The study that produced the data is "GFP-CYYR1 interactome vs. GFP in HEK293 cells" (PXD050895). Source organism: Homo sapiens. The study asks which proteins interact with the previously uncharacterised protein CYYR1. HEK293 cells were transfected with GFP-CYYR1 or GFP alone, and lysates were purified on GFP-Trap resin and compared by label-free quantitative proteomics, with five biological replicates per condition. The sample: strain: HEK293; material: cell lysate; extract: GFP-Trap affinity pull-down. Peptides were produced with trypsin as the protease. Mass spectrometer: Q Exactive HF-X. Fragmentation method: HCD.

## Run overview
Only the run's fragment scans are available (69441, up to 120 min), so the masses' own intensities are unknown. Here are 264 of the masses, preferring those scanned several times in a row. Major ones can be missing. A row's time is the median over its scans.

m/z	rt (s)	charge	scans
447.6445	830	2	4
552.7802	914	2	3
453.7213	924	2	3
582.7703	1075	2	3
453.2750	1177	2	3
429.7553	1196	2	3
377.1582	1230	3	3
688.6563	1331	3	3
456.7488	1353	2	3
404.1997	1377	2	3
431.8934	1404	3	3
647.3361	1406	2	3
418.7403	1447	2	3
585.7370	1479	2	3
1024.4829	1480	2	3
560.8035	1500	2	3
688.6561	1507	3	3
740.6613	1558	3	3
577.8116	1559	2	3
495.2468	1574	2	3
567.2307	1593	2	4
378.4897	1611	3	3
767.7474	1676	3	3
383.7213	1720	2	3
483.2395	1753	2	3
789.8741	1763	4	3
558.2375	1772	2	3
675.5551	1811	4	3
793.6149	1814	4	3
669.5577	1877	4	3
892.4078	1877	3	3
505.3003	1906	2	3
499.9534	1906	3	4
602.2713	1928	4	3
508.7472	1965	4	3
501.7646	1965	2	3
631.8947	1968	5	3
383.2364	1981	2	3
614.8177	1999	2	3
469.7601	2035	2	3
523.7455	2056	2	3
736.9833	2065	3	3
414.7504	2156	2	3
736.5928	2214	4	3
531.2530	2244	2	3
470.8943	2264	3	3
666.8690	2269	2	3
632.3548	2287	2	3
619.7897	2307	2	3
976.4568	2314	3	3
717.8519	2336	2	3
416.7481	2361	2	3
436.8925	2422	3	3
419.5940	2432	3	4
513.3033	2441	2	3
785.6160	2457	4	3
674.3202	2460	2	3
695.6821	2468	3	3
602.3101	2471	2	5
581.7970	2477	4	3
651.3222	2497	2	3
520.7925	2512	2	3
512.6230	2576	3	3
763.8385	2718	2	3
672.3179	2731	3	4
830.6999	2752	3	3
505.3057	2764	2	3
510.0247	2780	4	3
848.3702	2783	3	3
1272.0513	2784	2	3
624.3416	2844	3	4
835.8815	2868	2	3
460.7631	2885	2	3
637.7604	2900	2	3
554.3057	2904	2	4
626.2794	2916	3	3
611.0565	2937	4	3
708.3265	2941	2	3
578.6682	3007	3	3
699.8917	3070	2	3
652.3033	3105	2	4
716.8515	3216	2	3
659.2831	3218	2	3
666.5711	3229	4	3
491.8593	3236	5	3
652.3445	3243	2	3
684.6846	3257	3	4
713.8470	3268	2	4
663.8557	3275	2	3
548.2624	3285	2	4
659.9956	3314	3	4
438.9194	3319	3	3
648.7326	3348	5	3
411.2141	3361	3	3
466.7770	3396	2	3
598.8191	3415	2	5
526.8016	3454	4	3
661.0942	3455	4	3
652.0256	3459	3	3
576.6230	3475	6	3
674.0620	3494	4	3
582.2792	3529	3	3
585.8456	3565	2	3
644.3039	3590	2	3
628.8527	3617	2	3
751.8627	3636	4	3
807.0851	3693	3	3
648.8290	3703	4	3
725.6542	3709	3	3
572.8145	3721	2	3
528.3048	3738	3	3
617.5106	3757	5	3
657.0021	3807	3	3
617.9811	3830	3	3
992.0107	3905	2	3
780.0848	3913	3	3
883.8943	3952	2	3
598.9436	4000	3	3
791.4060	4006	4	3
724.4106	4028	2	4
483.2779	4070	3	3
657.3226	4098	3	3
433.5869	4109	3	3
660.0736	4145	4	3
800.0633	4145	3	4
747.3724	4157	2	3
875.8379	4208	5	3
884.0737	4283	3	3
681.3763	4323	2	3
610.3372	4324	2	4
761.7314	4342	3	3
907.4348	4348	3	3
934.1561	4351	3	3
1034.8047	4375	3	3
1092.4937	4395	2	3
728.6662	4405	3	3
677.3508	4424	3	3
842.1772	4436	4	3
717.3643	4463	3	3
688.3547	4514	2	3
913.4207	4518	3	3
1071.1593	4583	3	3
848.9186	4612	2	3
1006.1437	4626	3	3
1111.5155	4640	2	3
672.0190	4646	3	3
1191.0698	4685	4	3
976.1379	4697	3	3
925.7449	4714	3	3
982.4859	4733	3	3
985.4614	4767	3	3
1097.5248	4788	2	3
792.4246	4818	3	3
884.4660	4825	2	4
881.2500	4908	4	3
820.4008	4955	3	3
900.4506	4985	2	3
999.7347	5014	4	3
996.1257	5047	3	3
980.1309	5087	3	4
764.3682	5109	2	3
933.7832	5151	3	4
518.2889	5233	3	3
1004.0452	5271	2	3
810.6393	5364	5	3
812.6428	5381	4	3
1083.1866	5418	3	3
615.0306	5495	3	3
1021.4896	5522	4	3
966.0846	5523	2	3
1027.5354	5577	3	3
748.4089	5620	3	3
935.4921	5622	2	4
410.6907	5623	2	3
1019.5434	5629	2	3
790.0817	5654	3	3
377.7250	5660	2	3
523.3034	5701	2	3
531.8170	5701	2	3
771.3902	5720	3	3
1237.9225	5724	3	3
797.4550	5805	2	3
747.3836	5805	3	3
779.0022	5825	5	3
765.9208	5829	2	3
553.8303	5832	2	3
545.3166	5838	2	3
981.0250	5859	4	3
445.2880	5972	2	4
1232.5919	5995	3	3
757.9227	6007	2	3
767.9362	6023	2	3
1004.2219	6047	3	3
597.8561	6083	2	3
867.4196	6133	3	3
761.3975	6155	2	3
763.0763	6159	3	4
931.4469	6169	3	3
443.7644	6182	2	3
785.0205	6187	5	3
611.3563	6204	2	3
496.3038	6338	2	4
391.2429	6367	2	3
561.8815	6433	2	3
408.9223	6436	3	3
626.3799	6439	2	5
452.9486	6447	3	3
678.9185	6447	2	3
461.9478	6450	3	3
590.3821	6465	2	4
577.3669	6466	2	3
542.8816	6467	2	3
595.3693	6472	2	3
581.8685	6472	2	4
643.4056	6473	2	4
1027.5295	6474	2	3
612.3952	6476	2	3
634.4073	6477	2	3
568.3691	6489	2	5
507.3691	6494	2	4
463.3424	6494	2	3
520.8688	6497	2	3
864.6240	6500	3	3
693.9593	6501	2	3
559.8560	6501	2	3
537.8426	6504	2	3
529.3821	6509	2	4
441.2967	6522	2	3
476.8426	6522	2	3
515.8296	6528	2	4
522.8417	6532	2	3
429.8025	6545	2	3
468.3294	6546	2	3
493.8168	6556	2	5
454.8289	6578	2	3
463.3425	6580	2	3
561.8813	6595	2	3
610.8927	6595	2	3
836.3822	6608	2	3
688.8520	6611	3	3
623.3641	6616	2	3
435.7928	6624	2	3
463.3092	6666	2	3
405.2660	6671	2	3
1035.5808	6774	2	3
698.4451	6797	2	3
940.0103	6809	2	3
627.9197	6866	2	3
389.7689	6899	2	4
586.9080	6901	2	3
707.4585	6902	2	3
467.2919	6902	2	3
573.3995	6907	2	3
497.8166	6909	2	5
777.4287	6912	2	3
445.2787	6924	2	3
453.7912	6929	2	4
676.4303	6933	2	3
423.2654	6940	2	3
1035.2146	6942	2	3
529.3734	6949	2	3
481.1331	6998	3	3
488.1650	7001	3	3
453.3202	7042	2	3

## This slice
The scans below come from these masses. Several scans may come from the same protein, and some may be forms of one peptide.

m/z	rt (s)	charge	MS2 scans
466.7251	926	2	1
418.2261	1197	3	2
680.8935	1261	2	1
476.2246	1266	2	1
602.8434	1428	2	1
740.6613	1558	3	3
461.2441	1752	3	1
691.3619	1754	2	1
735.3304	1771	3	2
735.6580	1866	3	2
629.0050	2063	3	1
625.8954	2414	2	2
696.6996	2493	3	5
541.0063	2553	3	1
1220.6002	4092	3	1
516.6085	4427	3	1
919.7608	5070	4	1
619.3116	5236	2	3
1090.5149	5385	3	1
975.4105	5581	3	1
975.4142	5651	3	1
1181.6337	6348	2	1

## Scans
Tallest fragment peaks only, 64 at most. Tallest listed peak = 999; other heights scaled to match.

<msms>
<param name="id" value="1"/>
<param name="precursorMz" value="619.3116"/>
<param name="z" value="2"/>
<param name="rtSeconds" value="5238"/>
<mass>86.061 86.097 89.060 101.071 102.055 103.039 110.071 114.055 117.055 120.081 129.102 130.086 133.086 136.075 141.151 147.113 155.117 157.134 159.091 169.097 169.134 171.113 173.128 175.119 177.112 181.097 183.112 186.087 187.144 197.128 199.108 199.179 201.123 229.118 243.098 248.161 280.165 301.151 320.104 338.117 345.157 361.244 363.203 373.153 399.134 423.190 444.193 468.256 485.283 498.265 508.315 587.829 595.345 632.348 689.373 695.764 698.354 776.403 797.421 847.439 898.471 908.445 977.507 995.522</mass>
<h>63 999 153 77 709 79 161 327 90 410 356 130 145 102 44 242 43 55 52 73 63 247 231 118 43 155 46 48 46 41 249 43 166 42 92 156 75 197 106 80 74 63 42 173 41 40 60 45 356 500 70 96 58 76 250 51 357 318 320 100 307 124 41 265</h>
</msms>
Peptide call: [+42.0106]-AEPTVCSFLTK - 0.99
Assignments: 86.06 -> a1; 86.10 -> Imm-L/I; 102.06 -> Imm-E; 114.06 -> b1; 120.08 -> Imm-F; 129.10 -> y1-H2O; 130.09 -> y1-NH3; 147.11 -> y1; 171.11 -> int PT-CO; 173.13 -> int TV-CO; 181.10 -> int PT-H2O; 183.11 -> int TV-H2O; 199.11 -> int PT; 201.12 -> int TV; 243.10 -> b2; 248.16 -> y2; 320.10 -> int CSF-H2O; 338.12 -> int CSF; 361.24 -> y3; 423.19 -> b4-H2O; 498.27 -> y9²⁺; 508.32 -> y4; 595.35 -> y5; 698.35 -> y6; 797.42 -> y7; 898.47 -> y8; 977.51 -> y9-H2O; 995.52 -> y9

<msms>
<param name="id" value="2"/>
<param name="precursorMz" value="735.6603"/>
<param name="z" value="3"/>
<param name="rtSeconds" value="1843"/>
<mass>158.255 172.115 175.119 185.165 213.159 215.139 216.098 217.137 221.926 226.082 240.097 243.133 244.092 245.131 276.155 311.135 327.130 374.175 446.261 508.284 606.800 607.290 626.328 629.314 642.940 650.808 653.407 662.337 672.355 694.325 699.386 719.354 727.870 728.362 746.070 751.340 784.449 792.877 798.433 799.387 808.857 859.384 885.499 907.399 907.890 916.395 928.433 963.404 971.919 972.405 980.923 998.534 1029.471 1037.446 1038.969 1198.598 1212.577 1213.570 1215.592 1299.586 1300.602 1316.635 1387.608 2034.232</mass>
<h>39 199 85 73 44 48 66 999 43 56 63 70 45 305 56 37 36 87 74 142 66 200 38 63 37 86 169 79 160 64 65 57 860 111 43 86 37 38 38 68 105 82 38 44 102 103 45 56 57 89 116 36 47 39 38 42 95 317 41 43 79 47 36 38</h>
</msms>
Peptide call: MLENTDNSSPSTEHSQ[+0.9840]GLEK - 0.95
Assignments: 215.14 -> int LE-CO; 216.10 -> int NT; 217.14 -> a2; 226.08 -> int EN-H2O; 243.13 -> int LE; 244.09 -> int EN; 245.13 -> b2; 276.16 -> y2; 374.18 -> b3; 446.26 -> y4; 607.29 -> y11²⁺; 650.81 -> y12²⁺; 662.34 -> y6; 694.33 -> y13²⁺; 751.34 -> y14²⁺; 799.39 -> y7; 808.86 -> y15²⁺; 859.38 -> y16²⁺; 907.40 -> y17-H2O²⁺; 907.89 -> y17-NH3²⁺; 916.40 -> y17²⁺; 928.43 -> y8; 971.92 -> y18-H2O²⁺; 972.41 -> y18-NH3²⁺; 980.92 -> y18²⁺; 1029.47 -> y9; 1037.45 -> y19²⁺; 1213.57 -> y11; 1300.60 -> y12; 1387.61 -> y13

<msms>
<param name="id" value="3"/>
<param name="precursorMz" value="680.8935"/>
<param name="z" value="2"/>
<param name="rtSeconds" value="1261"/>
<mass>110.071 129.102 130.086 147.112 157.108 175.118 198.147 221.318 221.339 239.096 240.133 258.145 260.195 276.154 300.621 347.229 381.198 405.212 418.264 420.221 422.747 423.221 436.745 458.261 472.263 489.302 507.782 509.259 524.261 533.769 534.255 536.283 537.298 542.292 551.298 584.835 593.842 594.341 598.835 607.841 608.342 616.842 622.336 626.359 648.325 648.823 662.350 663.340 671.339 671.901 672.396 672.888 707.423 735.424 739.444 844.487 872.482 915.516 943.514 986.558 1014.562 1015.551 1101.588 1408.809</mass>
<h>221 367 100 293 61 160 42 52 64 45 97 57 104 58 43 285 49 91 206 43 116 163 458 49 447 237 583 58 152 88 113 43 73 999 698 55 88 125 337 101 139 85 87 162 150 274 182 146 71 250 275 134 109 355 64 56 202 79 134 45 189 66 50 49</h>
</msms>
Peptide call: RSHQLIHAASLK - 0.99
Assignments: 110.07 -> Imm-H; 129.10 -> y1-H2O; 130.09 -> y1-NH3; 147.11 -> y1; 260.20 -> y2; 347.23 -> y3; 381.20 -> b3; 418.26 -> y4; 436.75 -> b7²⁺; 472.26 -> b8²⁺; 489.30 -> y5; 507.78 -> b9²⁺; 509.26 -> b4; 542.29 -> b10-H2O²⁺; 551.30 -> b10²⁺; 593.84 -> y11-H2O²⁺; 594.34 -> y11-H2O²⁺ iso1; 598.84 -> b11-H2O²⁺; 607.84 -> b11²⁺; 608.34 -> b11²⁺ iso1; 622.34 -> b5; 626.36 -> y6; 735.42 -> b6; 739.44 -> y7; 844.49 -> a7; 872.48 -> b7; 943.51 -> b8; 986.56 -> a9; 1014.56 -> b9; 1101.59 -> b10

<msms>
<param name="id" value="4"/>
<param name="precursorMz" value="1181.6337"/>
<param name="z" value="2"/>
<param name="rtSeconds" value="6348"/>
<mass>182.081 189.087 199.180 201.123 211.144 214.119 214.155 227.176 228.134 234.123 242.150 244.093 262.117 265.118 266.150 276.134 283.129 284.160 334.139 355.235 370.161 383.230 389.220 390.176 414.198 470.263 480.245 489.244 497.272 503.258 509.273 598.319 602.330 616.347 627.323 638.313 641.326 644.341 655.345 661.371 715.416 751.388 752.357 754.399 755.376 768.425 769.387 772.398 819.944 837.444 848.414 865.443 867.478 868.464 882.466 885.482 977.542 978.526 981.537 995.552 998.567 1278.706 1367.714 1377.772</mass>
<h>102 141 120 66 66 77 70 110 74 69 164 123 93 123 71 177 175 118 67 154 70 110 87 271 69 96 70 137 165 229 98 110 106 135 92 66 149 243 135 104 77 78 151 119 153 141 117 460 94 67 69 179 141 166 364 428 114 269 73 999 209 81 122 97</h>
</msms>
Peptide call: LLQDQGLNIPSVVNFQIISTY - 0.99
Assignments: 182.08 -> y1; 199.18 -> a2; 227.18 -> b2; 265.12 -> y2-H2O; 266.15 -> int PSV-H2O; 283.13 -> y2; 284.16 -> int PSV; 355.24 -> b3; 370.16 -> y3; 383.23 -> int PSVV; 389.22 -> int FQI; 390.18 -> int NFQ; 414.20 -> int DQGL; 470.26 -> b4; 489.24 -> int VNFQ; 497.27 -> int PSVVN; 503.26 -> int NFQI; 598.32 -> b5; 638.31 -> b6-NH3; 644.34 -> int PSVVNF; 655.35 -> b6; 768.43 -> b7; 865.44 -> b8-NH3; 882.47 -> b8; 977.54 -> b9-H2O; 978.53 -> b9-NH3; 995.55 -> b9; 1278.71 -> b12; 1367.71 -> y12; 1377.77 -> b13

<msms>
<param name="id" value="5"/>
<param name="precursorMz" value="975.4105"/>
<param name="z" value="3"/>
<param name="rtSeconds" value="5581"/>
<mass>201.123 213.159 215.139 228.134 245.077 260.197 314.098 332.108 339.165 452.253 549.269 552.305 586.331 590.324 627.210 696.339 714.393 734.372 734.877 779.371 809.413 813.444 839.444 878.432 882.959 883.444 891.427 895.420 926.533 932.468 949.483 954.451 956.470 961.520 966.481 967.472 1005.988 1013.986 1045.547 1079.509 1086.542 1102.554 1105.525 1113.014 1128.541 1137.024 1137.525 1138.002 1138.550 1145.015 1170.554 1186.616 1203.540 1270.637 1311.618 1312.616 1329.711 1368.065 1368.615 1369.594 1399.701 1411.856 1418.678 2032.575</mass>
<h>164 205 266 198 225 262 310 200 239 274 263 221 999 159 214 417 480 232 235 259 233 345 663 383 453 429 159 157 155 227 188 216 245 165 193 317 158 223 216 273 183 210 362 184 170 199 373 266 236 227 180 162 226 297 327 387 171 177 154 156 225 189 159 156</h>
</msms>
Peptide call: [+42.0106]-MEDSM[+15.9949]DMDM[+15.9949]SPLRPQNYLFGCELK - 0.70; or [+42.0106]-M[+15.9949]EDSMDMDM[+15.9949]SPLRPQNYLFGCELK - 0.20; or [+42.0106]-MEDSM[+15.9949]DM[+15.9949]DMSPLRPQNYLFGCELK - 0.05
These differ only in where the modification sits.
Assignments, assuming the first: 260.20 -> y2; 314.10 -> int EDS-H2O; 332.11 -> int EDS; 549.27 -> y5; 696.34 -> y6; 734.37 -> y12²⁺; 734.88 -> y12²⁺ iso1; 809.41 -> y7; 839.44 -> y14²⁺; 882.96 -> y15²⁺; 956.47 -> y16²⁺; 1013.99 -> y17²⁺; 1079.51 -> y18²⁺; 1086.54 -> y9; 1137.02 -> y19²⁺; 1137.53 -> y19²⁺ iso1; 1311.62 -> y11; 1312.62 -> y11 iso1

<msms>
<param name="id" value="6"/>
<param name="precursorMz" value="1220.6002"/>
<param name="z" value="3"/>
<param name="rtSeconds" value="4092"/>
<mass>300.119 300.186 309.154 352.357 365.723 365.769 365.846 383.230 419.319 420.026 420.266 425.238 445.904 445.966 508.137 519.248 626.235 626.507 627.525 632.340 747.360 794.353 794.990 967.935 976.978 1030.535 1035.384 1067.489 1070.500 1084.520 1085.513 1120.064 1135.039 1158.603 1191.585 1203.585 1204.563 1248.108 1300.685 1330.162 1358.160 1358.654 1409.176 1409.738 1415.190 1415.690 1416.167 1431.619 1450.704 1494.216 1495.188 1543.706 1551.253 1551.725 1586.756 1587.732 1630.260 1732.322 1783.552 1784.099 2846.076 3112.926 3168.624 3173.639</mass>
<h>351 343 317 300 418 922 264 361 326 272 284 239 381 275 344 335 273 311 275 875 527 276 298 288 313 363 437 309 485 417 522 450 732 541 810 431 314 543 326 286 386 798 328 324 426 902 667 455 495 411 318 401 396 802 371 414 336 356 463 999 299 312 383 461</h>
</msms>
Peptide call: VVTTSANSANGYILTSQGAAGGSHDAAGAAVLDLGSEAR - 0.99
Assignments: 300.19 -> b3; 383.23 -> b4-H2O; 519.25 -> y5; 632.34 -> y6; 747.36 -> y7; 976.98 -> y22²⁺; 1030.54 -> y10; 1084.52 -> y24²⁺; 1135.04 -> y25²⁺; 1158.60 -> y12; 1191.59 -> y26²⁺; 1248.11 -> y27²⁺; 1300.69 -> y14; 1358.16 -> y29²⁺; 1358.65 -> y29²⁺ iso1; 1415.19 -> y30²⁺; 1415.69 -> y15; 1450.70 -> y31²⁺; 1494.22 -> y32²⁺; 1551.25 -> y33²⁺; 1586.76 -> y34²⁺; 1630.26 -> y35²⁺

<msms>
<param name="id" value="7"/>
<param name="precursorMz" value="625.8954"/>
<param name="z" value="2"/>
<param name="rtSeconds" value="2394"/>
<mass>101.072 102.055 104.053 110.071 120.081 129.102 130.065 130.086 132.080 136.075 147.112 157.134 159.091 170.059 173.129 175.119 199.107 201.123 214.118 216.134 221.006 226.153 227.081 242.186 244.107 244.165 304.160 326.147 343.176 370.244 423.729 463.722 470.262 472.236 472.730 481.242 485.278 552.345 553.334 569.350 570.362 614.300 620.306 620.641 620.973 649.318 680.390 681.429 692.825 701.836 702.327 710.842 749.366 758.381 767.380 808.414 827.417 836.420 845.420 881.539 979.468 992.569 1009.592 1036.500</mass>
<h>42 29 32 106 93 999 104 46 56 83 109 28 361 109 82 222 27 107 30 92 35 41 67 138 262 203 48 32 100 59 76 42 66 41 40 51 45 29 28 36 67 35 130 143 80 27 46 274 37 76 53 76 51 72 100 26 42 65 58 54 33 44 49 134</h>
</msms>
Peptide call: LKQSLPPGLAVK - 0.90
Assignments: 101.07 -> Imm-Q; 129.10 -> y1-H2O; 130.09 -> y1-NH3; 147.11 -> y1; 242.19 -> b2; 370.24 -> b3; 552.35 -> b5-H2O; 553.33 -> b5-NH3; 569.35 -> y11²⁺; 570.36 -> b5; 681.43 -> y7; 881.54 -> y9; 992.57 -> y10-NH3; 1009.59 -> y10

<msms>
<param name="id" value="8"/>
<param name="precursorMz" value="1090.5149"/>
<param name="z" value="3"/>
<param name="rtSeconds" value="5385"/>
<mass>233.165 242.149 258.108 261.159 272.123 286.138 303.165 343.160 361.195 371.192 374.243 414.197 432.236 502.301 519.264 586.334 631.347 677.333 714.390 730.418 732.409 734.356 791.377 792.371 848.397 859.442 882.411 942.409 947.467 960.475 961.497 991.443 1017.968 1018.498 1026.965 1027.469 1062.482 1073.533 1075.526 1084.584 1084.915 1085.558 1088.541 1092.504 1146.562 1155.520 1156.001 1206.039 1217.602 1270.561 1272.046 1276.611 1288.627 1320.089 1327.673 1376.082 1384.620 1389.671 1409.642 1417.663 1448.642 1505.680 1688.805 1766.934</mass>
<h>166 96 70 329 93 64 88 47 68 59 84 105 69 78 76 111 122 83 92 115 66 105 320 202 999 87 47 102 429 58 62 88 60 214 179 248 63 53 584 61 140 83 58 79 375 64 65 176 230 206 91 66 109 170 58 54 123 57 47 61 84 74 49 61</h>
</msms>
Peptide call: FLLQEVETQEGLGDAEAEAAAGAVGGGGTSAWR and a sodium ion in place of a proton (+21.982 Da), position not fixed by the fragments - 0.90
Assignments: 233.17 -> a2; 242.15 -> int LQ; 258.11 -> int QE; 261.16 -> b2; 272.12 -> int AEA; 343.16 -> int AEAA; 361.20 -> y2; 371.19 -> int LQE; 374.24 -> b3; 432.24 -> y3; 502.30 -> b4; 519.26 -> y4; 631.35 -> b5; 677.33 -> y6; 730.42 -> b6; 734.36 -> y7; 791.38 -> y8; 848.40 -> y9; 859.44 -> b7; 947.47 -> y10; 1017.97 -> y23-H2O²⁺; 1018.50 -> y11; 1026.97 -> y23²⁺; 1027.47 -> y23²⁺ iso1; 1075.53 -> y12; 1146.56 -> y13; 1155.52 -> y25²⁺; 1206.04 -> y26²⁺; 1217.60 -> b10; 1270.56 -> y27²⁺; 1288.63 -> y15; 1320.09 -> y28²⁺; 1384.62 -> y29²⁺; 1417.66 -> y16; 1448.64 -> y30²⁺; 1688.81 -> y19

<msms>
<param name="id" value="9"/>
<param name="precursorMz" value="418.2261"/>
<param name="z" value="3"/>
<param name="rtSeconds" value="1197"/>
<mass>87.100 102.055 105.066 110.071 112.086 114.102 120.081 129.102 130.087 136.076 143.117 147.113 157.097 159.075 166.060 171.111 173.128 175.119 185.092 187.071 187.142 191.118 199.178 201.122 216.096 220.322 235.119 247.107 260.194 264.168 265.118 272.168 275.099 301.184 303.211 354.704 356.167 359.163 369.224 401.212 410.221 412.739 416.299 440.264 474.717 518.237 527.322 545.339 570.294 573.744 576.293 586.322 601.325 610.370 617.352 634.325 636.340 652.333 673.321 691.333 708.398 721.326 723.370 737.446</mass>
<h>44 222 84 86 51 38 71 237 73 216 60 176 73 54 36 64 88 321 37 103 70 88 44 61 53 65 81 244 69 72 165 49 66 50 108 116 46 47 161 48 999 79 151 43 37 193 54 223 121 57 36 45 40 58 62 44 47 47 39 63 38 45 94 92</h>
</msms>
Peptide call: LGEESPSLHKR - 0.99
Assignments: 102.06 -> Imm-E; 110.07 -> Imm-H; 112.09 -> Imm-R-NH3; 143.12 -> a2; 171.11 -> b2; 175.12 -> y1; 303.21 -> y2; 369.22 -> y6²⁺; 412.74 -> y7²⁺; 440.26 -> y3; 570.29 -> y10²⁺; 737.45 -> y6

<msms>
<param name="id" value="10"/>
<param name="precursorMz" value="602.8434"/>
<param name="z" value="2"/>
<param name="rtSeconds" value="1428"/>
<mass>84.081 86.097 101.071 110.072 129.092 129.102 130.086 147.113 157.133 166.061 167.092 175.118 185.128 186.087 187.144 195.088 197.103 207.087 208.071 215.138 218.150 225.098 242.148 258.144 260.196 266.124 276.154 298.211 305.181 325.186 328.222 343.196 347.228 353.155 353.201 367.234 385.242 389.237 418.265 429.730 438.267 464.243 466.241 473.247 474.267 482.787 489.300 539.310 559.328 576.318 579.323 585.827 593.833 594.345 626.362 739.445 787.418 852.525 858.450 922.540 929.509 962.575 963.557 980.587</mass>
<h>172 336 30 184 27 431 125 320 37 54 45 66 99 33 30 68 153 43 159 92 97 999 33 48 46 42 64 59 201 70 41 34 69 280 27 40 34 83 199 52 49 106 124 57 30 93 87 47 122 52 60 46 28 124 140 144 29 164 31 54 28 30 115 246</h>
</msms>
Against scan 3, the neutral mass is about 156.10 Da lighter. Shared peaks include that scan's y1, y2, y3, y4, y5, y6 and y7. Shifted by that mass: that scan's b3 to 225.10 (b2 here), b4 to 353.16 (b3 here), b5 to 466.24 (b4 here), b6 to 579.32 (b5 here), b8 to 787.42 (b7 here).
Peptide call: SHQLIHAASLK - 0.99
Assignments: 84.08 -> Imm-K-NH3; 86.10 -> Imm-L/I; 101.07 -> Imm-Q; 110.07 -> Imm-H; 129.10 -> y1-H2O; 130.09 -> y1-NH3; 147.11 -> y1; 197.10 -> a2; 207.09 -> b2-H2O; 225.10 -> b2; 242.15 -> int QL; 260.20 -> y2; 266.12 -> int HQ; 343.20 -> int AASL; 347.23 -> y3; 353.16 -> b3; 418.27 -> y4; 429.73 -> b8²⁺; 464.24 -> b9-H2O²⁺; 466.24 -> b4; 473.25 -> b9²⁺; 489.30 -> y5; 559.33 -> y10²⁺; 579.32 -> b5; 593.83 -> parent-H2O²⁺; 626.36 -> y6; 739.45 -> y7; 787.42 -> b7; 852.53 -> y8; 858.45 -> b8; 962.58 -> y9-H2O; 963.56 -> y9-NH3; 980.59 -> y9

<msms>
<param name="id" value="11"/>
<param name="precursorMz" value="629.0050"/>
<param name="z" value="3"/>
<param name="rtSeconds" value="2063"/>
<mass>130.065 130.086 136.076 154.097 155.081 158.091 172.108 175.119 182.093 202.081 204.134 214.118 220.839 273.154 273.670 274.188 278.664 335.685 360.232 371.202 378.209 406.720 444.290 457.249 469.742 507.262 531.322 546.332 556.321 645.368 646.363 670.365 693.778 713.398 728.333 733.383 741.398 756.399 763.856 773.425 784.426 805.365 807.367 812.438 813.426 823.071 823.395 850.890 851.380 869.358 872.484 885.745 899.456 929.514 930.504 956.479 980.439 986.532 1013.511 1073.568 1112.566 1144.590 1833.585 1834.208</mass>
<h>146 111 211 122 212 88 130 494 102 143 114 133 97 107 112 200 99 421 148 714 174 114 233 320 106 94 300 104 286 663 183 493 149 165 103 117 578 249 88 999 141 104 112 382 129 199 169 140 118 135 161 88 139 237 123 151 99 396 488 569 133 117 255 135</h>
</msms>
Peptide call: RSVNVNAASGGVQNSGIVR - 0.99
Assignments: 158.09 -> y1-NH3; 172.11 -> b3²⁺; 175.12 -> y1; 202.08 -> int NS; 214.12 -> int VN; 274.19 -> y2; 278.66 -> b5²⁺; 335.69 -> b6²⁺; 371.20 -> b7²⁺; 378.21 -> y7-H2O²⁺; 406.72 -> b8²⁺; 444.29 -> y4; 457.25 -> b4; 469.74 -> b10-H2O²⁺; 507.26 -> b11²⁺; 531.32 -> y5; 556.32 -> b5; 645.37 -> y6; 670.37 -> b6; 741.40 -> b7; 756.40 -> y7-NH3; 773.43 -> y7; 812.44 -> b8; 872.48 -> y8; 899.46 -> b9; 929.51 -> y9; 956.48 -> b10; 986.53 -> y10; 1013.51 -> b11; 1073.57 -> y11; 1112.57 -> b12; 1144.59 -> y12

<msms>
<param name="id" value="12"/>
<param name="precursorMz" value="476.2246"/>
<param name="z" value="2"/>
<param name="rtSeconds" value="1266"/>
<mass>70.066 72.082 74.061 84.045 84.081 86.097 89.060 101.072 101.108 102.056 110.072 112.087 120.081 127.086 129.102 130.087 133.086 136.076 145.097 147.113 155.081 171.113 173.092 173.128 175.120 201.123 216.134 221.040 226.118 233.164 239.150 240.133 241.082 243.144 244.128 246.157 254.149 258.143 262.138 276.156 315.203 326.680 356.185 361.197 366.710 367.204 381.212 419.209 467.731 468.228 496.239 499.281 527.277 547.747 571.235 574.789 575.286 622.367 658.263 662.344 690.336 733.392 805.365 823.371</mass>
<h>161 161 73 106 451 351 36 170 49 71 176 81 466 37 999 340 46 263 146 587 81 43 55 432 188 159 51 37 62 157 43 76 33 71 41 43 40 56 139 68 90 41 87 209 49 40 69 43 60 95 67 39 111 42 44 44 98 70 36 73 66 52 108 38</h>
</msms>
Peptide call: [-17.0265]-QESKDSFK - 0.99
Assignments: 84.05 -> a1; 84.08 -> Imm-K-NH3; 101.07 -> Imm-Q; 101.11 -> Imm-K; 102.06 -> Imm-E; 120.08 -> Imm-F; 129.10 -> y1-H2O; 130.09 -> y1-NH3; 147.11 -> y1; 241.08 -> b2; 356.19 -> y6²⁺; 381.21 -> y3; 496.24 -> y4; 571.24 -> b5; 658.26 -> b6; 823.37 -> y7-NH3

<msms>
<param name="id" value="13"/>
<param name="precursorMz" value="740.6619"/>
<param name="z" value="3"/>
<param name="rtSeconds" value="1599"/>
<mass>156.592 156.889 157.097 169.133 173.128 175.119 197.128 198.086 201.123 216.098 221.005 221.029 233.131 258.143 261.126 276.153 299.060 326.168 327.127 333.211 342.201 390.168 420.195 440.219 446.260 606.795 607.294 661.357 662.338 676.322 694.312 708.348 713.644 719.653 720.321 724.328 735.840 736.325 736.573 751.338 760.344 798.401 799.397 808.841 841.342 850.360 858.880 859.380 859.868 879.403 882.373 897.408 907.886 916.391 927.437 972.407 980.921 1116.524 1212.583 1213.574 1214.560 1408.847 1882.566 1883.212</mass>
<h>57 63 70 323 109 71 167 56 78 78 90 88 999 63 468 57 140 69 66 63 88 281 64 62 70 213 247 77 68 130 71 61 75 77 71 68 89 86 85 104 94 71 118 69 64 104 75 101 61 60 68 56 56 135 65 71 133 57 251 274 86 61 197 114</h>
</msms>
Peptide call: M[+15.9949]LENTDNSSPSTEHSQGLEK - 0.99
Assignments: 197.13 -> b2-CH4SO; 233.13 -> a2; 258.14 -> y2-H2O; 261.13 -> b2; 276.15 -> y2; 326.17 -> b3-CH4SO; 390.17 -> b3; 446.26 -> y4; 606.80 -> y11²⁺; 607.29 -> y11²⁺ iso1; 661.36 -> y6; 798.40 -> y7; 850.36 -> y16-NH3²⁺; 858.88 -> y16²⁺; 859.38 -> y16²⁺ iso1; 916.39 -> b17²⁺; 927.44 -> y8; 1212.58 -> y11

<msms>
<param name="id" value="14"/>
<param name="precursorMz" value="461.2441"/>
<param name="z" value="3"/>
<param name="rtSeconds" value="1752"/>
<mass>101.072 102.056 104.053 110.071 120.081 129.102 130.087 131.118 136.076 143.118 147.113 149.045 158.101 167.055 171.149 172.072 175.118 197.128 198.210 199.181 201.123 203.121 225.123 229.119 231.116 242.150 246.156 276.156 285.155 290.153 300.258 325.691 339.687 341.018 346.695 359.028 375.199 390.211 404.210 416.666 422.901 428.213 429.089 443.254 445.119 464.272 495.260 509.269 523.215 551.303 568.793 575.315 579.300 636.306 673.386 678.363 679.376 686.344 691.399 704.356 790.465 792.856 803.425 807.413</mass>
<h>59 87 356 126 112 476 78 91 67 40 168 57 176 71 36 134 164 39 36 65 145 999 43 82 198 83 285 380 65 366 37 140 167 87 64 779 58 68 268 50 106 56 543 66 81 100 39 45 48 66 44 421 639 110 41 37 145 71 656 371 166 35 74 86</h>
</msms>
Peptide call: DLRGHVELSEAR - 0.99
Assignments: 102.06 -> Imm-E; 110.07 -> Imm-H; 175.12 -> y1; 201.12 -> a2; 229.12 -> b2; 246.16 -> y2; 290.15 -> b5²⁺; 339.69 -> b6²⁺; 375.20 -> y3; 404.21 -> b7²⁺; 422.90 -> y11³⁺; 464.27 -> int LRGH; 495.26 -> b9-H2O²⁺; 551.30 -> a5; 568.79 -> b10²⁺; 575.32 -> y5; 579.30 -> b5; 678.36 -> b6; 686.34 -> y6-H2O; 704.36 -> y6; 803.43 -> y7; 807.41 -> b7

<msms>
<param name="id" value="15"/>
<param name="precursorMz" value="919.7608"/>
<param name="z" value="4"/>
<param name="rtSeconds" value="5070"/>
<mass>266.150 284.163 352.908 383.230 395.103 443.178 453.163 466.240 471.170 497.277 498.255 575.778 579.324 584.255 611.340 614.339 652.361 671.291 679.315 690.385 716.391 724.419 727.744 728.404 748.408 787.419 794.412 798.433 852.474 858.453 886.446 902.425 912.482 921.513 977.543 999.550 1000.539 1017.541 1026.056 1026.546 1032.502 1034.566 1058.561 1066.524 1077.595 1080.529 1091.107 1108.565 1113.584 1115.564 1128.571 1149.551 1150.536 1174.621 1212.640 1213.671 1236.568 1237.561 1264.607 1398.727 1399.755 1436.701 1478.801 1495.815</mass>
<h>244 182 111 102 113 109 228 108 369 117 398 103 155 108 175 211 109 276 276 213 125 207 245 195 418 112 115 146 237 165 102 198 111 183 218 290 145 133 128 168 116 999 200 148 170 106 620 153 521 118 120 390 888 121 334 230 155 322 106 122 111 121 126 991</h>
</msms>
Relative to scan 10, this peptide measures about 2471.34 Da heavier. The peaks in common include that scan's b4, b5, b7 and b8.
Peptide call: SHQLIHAASLKLLQDQGLNIPSVVNFQIISTYK - 0.99
Assignments: 383.23 -> int PSVV; 466.24 -> b4; 498.26 -> y4; 579.32 -> b5; 611.34 -> y5; 614.34 -> b17³⁺; 716.39 -> b6; 724.42 -> y6; 727.74 -> b20³⁺; 748.41 -> y13²⁺; 787.42 -> b7; 852.47 -> y7; 858.45 -> b8; 912.48 -> b17-NH3²⁺; 977.54 -> b18²⁺; 999.55 -> y8; 1026.06 -> b19-NH3²⁺; 1034.57 -> b19²⁺; 1058.56 -> b10; 1091.11 -> b20²⁺; 1113.58 -> y9; 1174.62 -> b22-NH3²⁺; 1478.80 -> y13-NH3; 1495.82 -> y13

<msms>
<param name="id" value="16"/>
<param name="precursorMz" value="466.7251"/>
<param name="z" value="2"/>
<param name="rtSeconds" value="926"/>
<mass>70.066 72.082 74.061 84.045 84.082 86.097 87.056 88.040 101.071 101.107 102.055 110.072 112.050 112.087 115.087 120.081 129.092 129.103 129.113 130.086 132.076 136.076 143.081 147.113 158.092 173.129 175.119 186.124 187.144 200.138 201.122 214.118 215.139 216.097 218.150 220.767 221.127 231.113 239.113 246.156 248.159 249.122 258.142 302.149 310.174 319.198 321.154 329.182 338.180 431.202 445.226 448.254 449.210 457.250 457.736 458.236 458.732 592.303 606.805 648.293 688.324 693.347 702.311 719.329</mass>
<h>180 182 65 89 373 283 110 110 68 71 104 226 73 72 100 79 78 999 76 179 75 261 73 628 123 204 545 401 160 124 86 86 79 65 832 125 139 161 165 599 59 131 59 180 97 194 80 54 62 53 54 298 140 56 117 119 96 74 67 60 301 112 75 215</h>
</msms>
Peptide call: NVAEENTR - 0.85; or none of these - 0.15
Assignments: 72.08 -> Imm-V; 74.06 -> Imm-T; 84.05 -> Imm-E-H2O; 87.06 -> a1; 102.06 -> Imm-E; 112.09 -> Imm-R-NH3; 129.11 -> Imm-R; 158.09 -> y1-NH3; 175.12 -> y1; 186.12 -> a2; 214.12 -> b2; 648.29 -> y5; 702.31 -> y6-NH3; 719.33 -> y6

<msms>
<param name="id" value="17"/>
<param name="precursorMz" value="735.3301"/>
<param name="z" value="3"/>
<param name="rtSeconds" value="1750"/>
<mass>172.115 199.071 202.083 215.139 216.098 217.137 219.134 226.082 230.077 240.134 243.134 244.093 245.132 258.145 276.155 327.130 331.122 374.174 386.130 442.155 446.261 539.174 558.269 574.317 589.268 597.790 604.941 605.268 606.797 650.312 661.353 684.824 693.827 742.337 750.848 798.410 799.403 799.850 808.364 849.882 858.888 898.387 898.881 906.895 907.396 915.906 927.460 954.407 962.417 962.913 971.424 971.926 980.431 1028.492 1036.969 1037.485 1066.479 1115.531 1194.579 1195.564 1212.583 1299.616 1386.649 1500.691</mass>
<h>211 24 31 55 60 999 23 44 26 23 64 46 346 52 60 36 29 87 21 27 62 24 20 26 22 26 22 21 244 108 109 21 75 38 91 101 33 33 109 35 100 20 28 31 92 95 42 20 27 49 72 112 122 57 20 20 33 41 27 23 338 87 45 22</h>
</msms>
Against scan 2, this peptide measures about 0.99 Da lighter. Shared peaks include scan 2's b2, b3, y2 and y4. Moved by the same mass: scan 2's y6 to 661.35, y7 to 798.41, y8 to 927.46, y9 to 1028.49, y11 to 1212.58.
Peptide call: MLENTDNSSPSTEHSQGLEK - 0.99
Assignments: 202.08 -> int NS; 215.14 -> int LE-CO; 216.10 -> int NT; 217.14 -> a2; 226.08 -> int EN-H2O; 230.08 -> int DN; 243.13 -> int LE; 244.09 -> int EN; 245.13 -> b2; 258.15 -> y2-H2O; 276.16 -> y2; 331.12 -> int NTD; 374.17 -> b3; 446.26 -> y4; 558.27 -> y10²⁺; 574.32 -> y5; 589.27 -> b5; 597.79 -> y11-H2O²⁺; 606.80 -> y11²⁺; 650.31 -> y12²⁺; 661.35 -> y6; 684.82 -> y13-H2O²⁺; 693.83 -> y13²⁺; 742.34 -> y14-NH3²⁺; 750.85 -> y14²⁺; 798.41 -> y7; 799.85 -> y15-NH3²⁺; 808.36 -> y15²⁺; 849.88 -> y16-H2O²⁺; 858.89 -> y16²⁺; 906.90 -> y17-H2O²⁺; 907.40 -> y17-NH3²⁺; 915.91 -> y17²⁺; 927.46 -> y8; 971.42 -> y18-H2O²⁺; 971.93 -> y18-H2O²⁺ iso1; 980.43 -> y18²⁺; 1028.49 -> y9; 1036.97 -> y19²⁺; 1115.53 -> y10; 1194.58 -> y11-H2O; 1195.56 -> y11-NH3; 1212.58 -> y11; 1299.62 -> y12; 1386.65 -> y13; 1500.69 -> y14

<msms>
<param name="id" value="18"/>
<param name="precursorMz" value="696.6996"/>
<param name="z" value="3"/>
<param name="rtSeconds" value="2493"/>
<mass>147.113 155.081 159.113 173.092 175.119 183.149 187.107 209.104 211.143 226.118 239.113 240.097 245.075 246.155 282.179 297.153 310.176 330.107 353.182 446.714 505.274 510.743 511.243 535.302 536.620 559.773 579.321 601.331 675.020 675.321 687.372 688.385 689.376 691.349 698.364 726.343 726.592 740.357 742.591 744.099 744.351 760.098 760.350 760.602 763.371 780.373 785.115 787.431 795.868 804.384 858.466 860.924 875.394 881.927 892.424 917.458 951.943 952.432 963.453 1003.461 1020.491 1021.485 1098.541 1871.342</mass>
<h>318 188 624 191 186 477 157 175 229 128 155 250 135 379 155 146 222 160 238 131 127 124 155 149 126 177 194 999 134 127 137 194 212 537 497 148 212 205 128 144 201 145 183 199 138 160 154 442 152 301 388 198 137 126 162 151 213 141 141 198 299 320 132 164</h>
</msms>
Peptide call: QGVHAAGAAEAGPLASVPAQSAK - 0.90
Assignments: 147.11 -> y1; 226.12 -> int AGP; 282.18 -> int PLA; 297.15 -> int PAQ; 446.71 -> b10²⁺; 510.74 -> b12²⁺; 511.24 -> b12²⁺ iso1; 601.33 -> y6; 675.32 -> b8-NH3; 763.37 -> b9; 787.43 -> y8; 858.47 -> y9; 875.39 -> b10-NH3; 892.42 -> b10; 963.45 -> b11; 1003.46 -> b12-NH3; 1020.49 -> b12

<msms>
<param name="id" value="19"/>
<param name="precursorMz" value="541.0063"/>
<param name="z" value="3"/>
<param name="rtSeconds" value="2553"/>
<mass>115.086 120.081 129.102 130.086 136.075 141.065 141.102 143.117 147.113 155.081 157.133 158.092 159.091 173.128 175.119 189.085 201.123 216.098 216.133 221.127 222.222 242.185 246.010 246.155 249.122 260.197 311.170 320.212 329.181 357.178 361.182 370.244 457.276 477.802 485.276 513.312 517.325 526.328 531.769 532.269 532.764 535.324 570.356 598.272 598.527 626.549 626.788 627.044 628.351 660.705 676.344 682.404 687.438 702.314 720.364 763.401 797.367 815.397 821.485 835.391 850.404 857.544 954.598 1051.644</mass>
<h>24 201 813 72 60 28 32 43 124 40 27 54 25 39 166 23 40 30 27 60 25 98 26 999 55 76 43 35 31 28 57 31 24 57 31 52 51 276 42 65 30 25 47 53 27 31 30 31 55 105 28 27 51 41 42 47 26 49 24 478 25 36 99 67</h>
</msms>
Compared with scan 7, this peptide measures about 370.22 Da heavier. Recurring here: that scan's b2, b3, b5 and y1. Shifted by that mass: scan 7's y7 to 1051.64 (y10 here).
Peptide call: LKQSLPPGLAVKELK - 0.99
Assignments: 129.10 -> y1-H2O; 130.09 -> y1-NH3; 147.11 -> y1; 242.19 -> b2; 260.20 -> y2; 311.17 -> int QSL-H2O; 329.18 -> int QSL; 370.24 -> b3; 457.28 -> b4; 477.80 -> y9²⁺; 526.33 -> y10²⁺; 535.32 -> parent-NH3³⁺; 570.36 -> b5; 687.44 -> y6; 821.49 -> b8; 857.54 -> y8; 954.60 -> y9; 1051.64 -> y10

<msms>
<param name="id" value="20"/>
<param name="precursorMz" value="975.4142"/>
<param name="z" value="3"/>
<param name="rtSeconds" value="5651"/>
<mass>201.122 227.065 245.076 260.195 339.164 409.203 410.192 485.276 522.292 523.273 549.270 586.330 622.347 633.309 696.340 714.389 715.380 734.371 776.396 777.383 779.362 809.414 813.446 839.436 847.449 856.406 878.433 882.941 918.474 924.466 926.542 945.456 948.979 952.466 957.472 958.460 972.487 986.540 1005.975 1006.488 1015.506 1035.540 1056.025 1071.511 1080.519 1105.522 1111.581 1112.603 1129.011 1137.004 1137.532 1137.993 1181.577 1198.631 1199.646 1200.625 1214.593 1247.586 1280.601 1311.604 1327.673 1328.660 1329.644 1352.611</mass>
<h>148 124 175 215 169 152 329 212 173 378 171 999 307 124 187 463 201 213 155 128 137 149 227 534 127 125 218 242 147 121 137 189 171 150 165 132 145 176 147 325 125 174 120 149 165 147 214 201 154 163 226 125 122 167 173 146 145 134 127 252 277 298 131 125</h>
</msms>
Peptide call: [+42.0106]-M[+15.9949]EDSM[+15.9949]DMDMSPLRPQNYLFGCELK - 0.65; or [+42.0106]-MEDSM[+15.9949]DM[+15.9949]DMSPLRPQNYLFGCELK - 0.10; or [+42.0106]-MEDSM[+15.9949]DMDM[+15.9949]SPLRPQNYLFGCELK - 0.05; or none of these - 0.20
These differ only in where the modification sits.
Assignments, assuming the first: 260.20 -> y2; 549.27 -> y5; 696.34 -> y6; 734.37 -> y12²⁺; 809.41 -> y7; 839.44 -> y14²⁺; 972.49 -> y8; 1005.98 -> y17²⁺; 1071.51 -> y18²⁺; 1129.01 -> y19²⁺; 1214.59 -> y10

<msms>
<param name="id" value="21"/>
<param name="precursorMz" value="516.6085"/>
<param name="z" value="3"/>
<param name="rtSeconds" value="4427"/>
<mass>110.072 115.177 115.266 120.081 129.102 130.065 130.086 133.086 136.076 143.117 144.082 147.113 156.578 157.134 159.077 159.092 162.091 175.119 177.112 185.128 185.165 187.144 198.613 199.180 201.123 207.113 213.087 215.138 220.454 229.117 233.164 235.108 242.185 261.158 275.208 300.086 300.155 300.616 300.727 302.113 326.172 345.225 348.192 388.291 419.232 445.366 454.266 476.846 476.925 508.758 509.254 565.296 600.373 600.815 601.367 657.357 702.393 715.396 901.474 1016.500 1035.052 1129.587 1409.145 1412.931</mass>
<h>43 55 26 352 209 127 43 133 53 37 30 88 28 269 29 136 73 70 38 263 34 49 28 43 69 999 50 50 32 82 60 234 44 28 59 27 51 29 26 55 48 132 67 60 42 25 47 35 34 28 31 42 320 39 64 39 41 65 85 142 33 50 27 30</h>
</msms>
Peptide call: SFLALDWDPDLKK - 0.99
Assignments: 120.08 -> Imm-F; 129.10 -> y1-H2O; 130.09 -> y1-NH3; 147.11 -> y1; 157.13 -> int LA-CO; 159.09 -> Imm-W; 185.13 -> int LA; 201.12 -> int LD-CO; 207.11 -> a2; 213.09 -> int DP; 229.12 -> int LD; 233.16 -> int FL-CO; 235.11 -> b2; 242.19 -> int LK; 261.16 -> int FL; 275.21 -> y2; 300.16 -> int ALD; 302.11 -> int DW; 326.17 -> int PDL; 348.19 -> b3; 388.29 -> y3; 419.23 -> b4; 454.27 -> int PDLK; 508.76 -> y8²⁺; 565.30 -> y9²⁺; 600.37 -> y5; 600.82 -> y10²⁺; 657.36 -> y11²⁺; 715.40 -> y6; 901.47 -> y7; 1016.50 -> y8; 1129.59 -> y9

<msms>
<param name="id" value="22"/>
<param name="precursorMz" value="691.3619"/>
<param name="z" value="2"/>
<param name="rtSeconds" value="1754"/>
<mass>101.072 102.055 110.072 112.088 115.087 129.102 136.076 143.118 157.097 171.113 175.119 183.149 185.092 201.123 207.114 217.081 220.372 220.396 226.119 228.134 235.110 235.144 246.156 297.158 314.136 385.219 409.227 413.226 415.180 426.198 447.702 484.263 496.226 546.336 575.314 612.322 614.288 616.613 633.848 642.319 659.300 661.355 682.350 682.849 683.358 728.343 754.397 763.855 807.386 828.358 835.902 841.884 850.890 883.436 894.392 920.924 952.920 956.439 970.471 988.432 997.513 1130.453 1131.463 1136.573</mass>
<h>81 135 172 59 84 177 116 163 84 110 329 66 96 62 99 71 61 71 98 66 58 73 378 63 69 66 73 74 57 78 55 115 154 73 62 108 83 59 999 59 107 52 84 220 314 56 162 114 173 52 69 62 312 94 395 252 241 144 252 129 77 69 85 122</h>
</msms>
The same neutral mass as scan 14, at another charge and at about the same time. Shared peaks include that scan's y1, y2 and y5.
Peptide call: DLRGHVELSEAR - 0.90
Assignments: 102.06 -> Imm-E; 110.07 -> Imm-H; 112.09 -> Imm-R-NH3; 175.12 -> y1; 201.12 -> a2; 246.16 -> y2; 385.22 -> b3; 575.31 -> y5; 633.85 -> y11²⁺; 682.85 -> parent-NH3²⁺; 997.51 -> y9; 1136.57 -> b10

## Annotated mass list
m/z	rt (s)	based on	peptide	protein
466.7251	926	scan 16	NVAEENTR	USP16
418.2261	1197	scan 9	LGEESPSLHKR	DUS2
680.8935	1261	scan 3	RSHQLIHAASLK	ZC3HAV1L
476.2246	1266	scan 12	[-17.0265]-QESKDSFK	NEDD1
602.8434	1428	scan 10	SHQLIHAASLK	ZC3HAV1L
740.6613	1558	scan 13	M[+15.9949]LENTDNSSPSTEHSQGLEK	ZC3HAV1L
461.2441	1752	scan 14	DLRGHVELSEAR	ZC3HAV1L
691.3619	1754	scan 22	DLRGHVELSEAR	ZC3HAV1L
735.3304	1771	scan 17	MLENTDNSSPSTEHSQGLEK	ZC3HAV1L
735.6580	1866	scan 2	MLENTDNSSPSTEHSQ[+0.9840]GLEK	ZC3HAV1L
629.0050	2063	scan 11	RSVNVNAASGGVQNSGIVR	NEDD1
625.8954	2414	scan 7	LKQSLPPGLAVK	RPL38
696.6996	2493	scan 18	QGVHAAGAAEAGPLASVPAQSAK	ZC3HAV1L
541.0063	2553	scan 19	LKQSLPPGLAVKELK	RPL38
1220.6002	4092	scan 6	VVTTSANSANGYILTSQGAAGGSHDAAGAAVLDLGSEAR	FOXK1
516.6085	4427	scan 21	SFLALDWDPDLKK	USP15
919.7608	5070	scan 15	SHQLIHAASLKLLQDQGLNIPSVVNFQIISTYK	ZC3HAV1L
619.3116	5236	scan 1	[+42.0106]-AEPTVCSFLTK	ZC3HAV1L
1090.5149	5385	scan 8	FLLQEVETQEGLGDAEAEAAAGAVGGGGTSAWR and a sodium ion in place of a proton (+21.982 Da), position not fixed by the fragments	ZC3HAV1L
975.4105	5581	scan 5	[+42.0106]-MEDSM[+15.9949]DMDM[+15.9949]SPLRPQNYLFGCELK (site uncertain)	NPM1
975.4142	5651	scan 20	[+42.0106]-M[+15.9949]EDSM[+15.9949]DMDMSPLRPQNYLFGCELK (uncertain)	NPM1, if the peptide is right
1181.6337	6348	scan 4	LLQDQGLNIPSVVNFQIISTY	ZC3HAV1L

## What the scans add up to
- Scans 1, 2, 3, 4, 8, 10, 13, 14, 15, 17, 18 and 22: 9 peptides of Zinc finger CCCH-type antiviral protein 1-like (ZC3HAV1L, Q96H79). These scans cover residues 2-12, 25-36, 49-81, 209-242 and 249-291 of its 300 residues.
- Scans 7 and 19: 2 peptides of Large ribosomal subunit protein eL38 (RPL38, P63173). These scans cover residues 56-70 of its 70 residues.
- Scans 11 and 12: 2 peptides of Protein NEDD1 (NEDD1, Q8NHV4). These scans cover residues 324-342 and 491-498 of its 660 residues.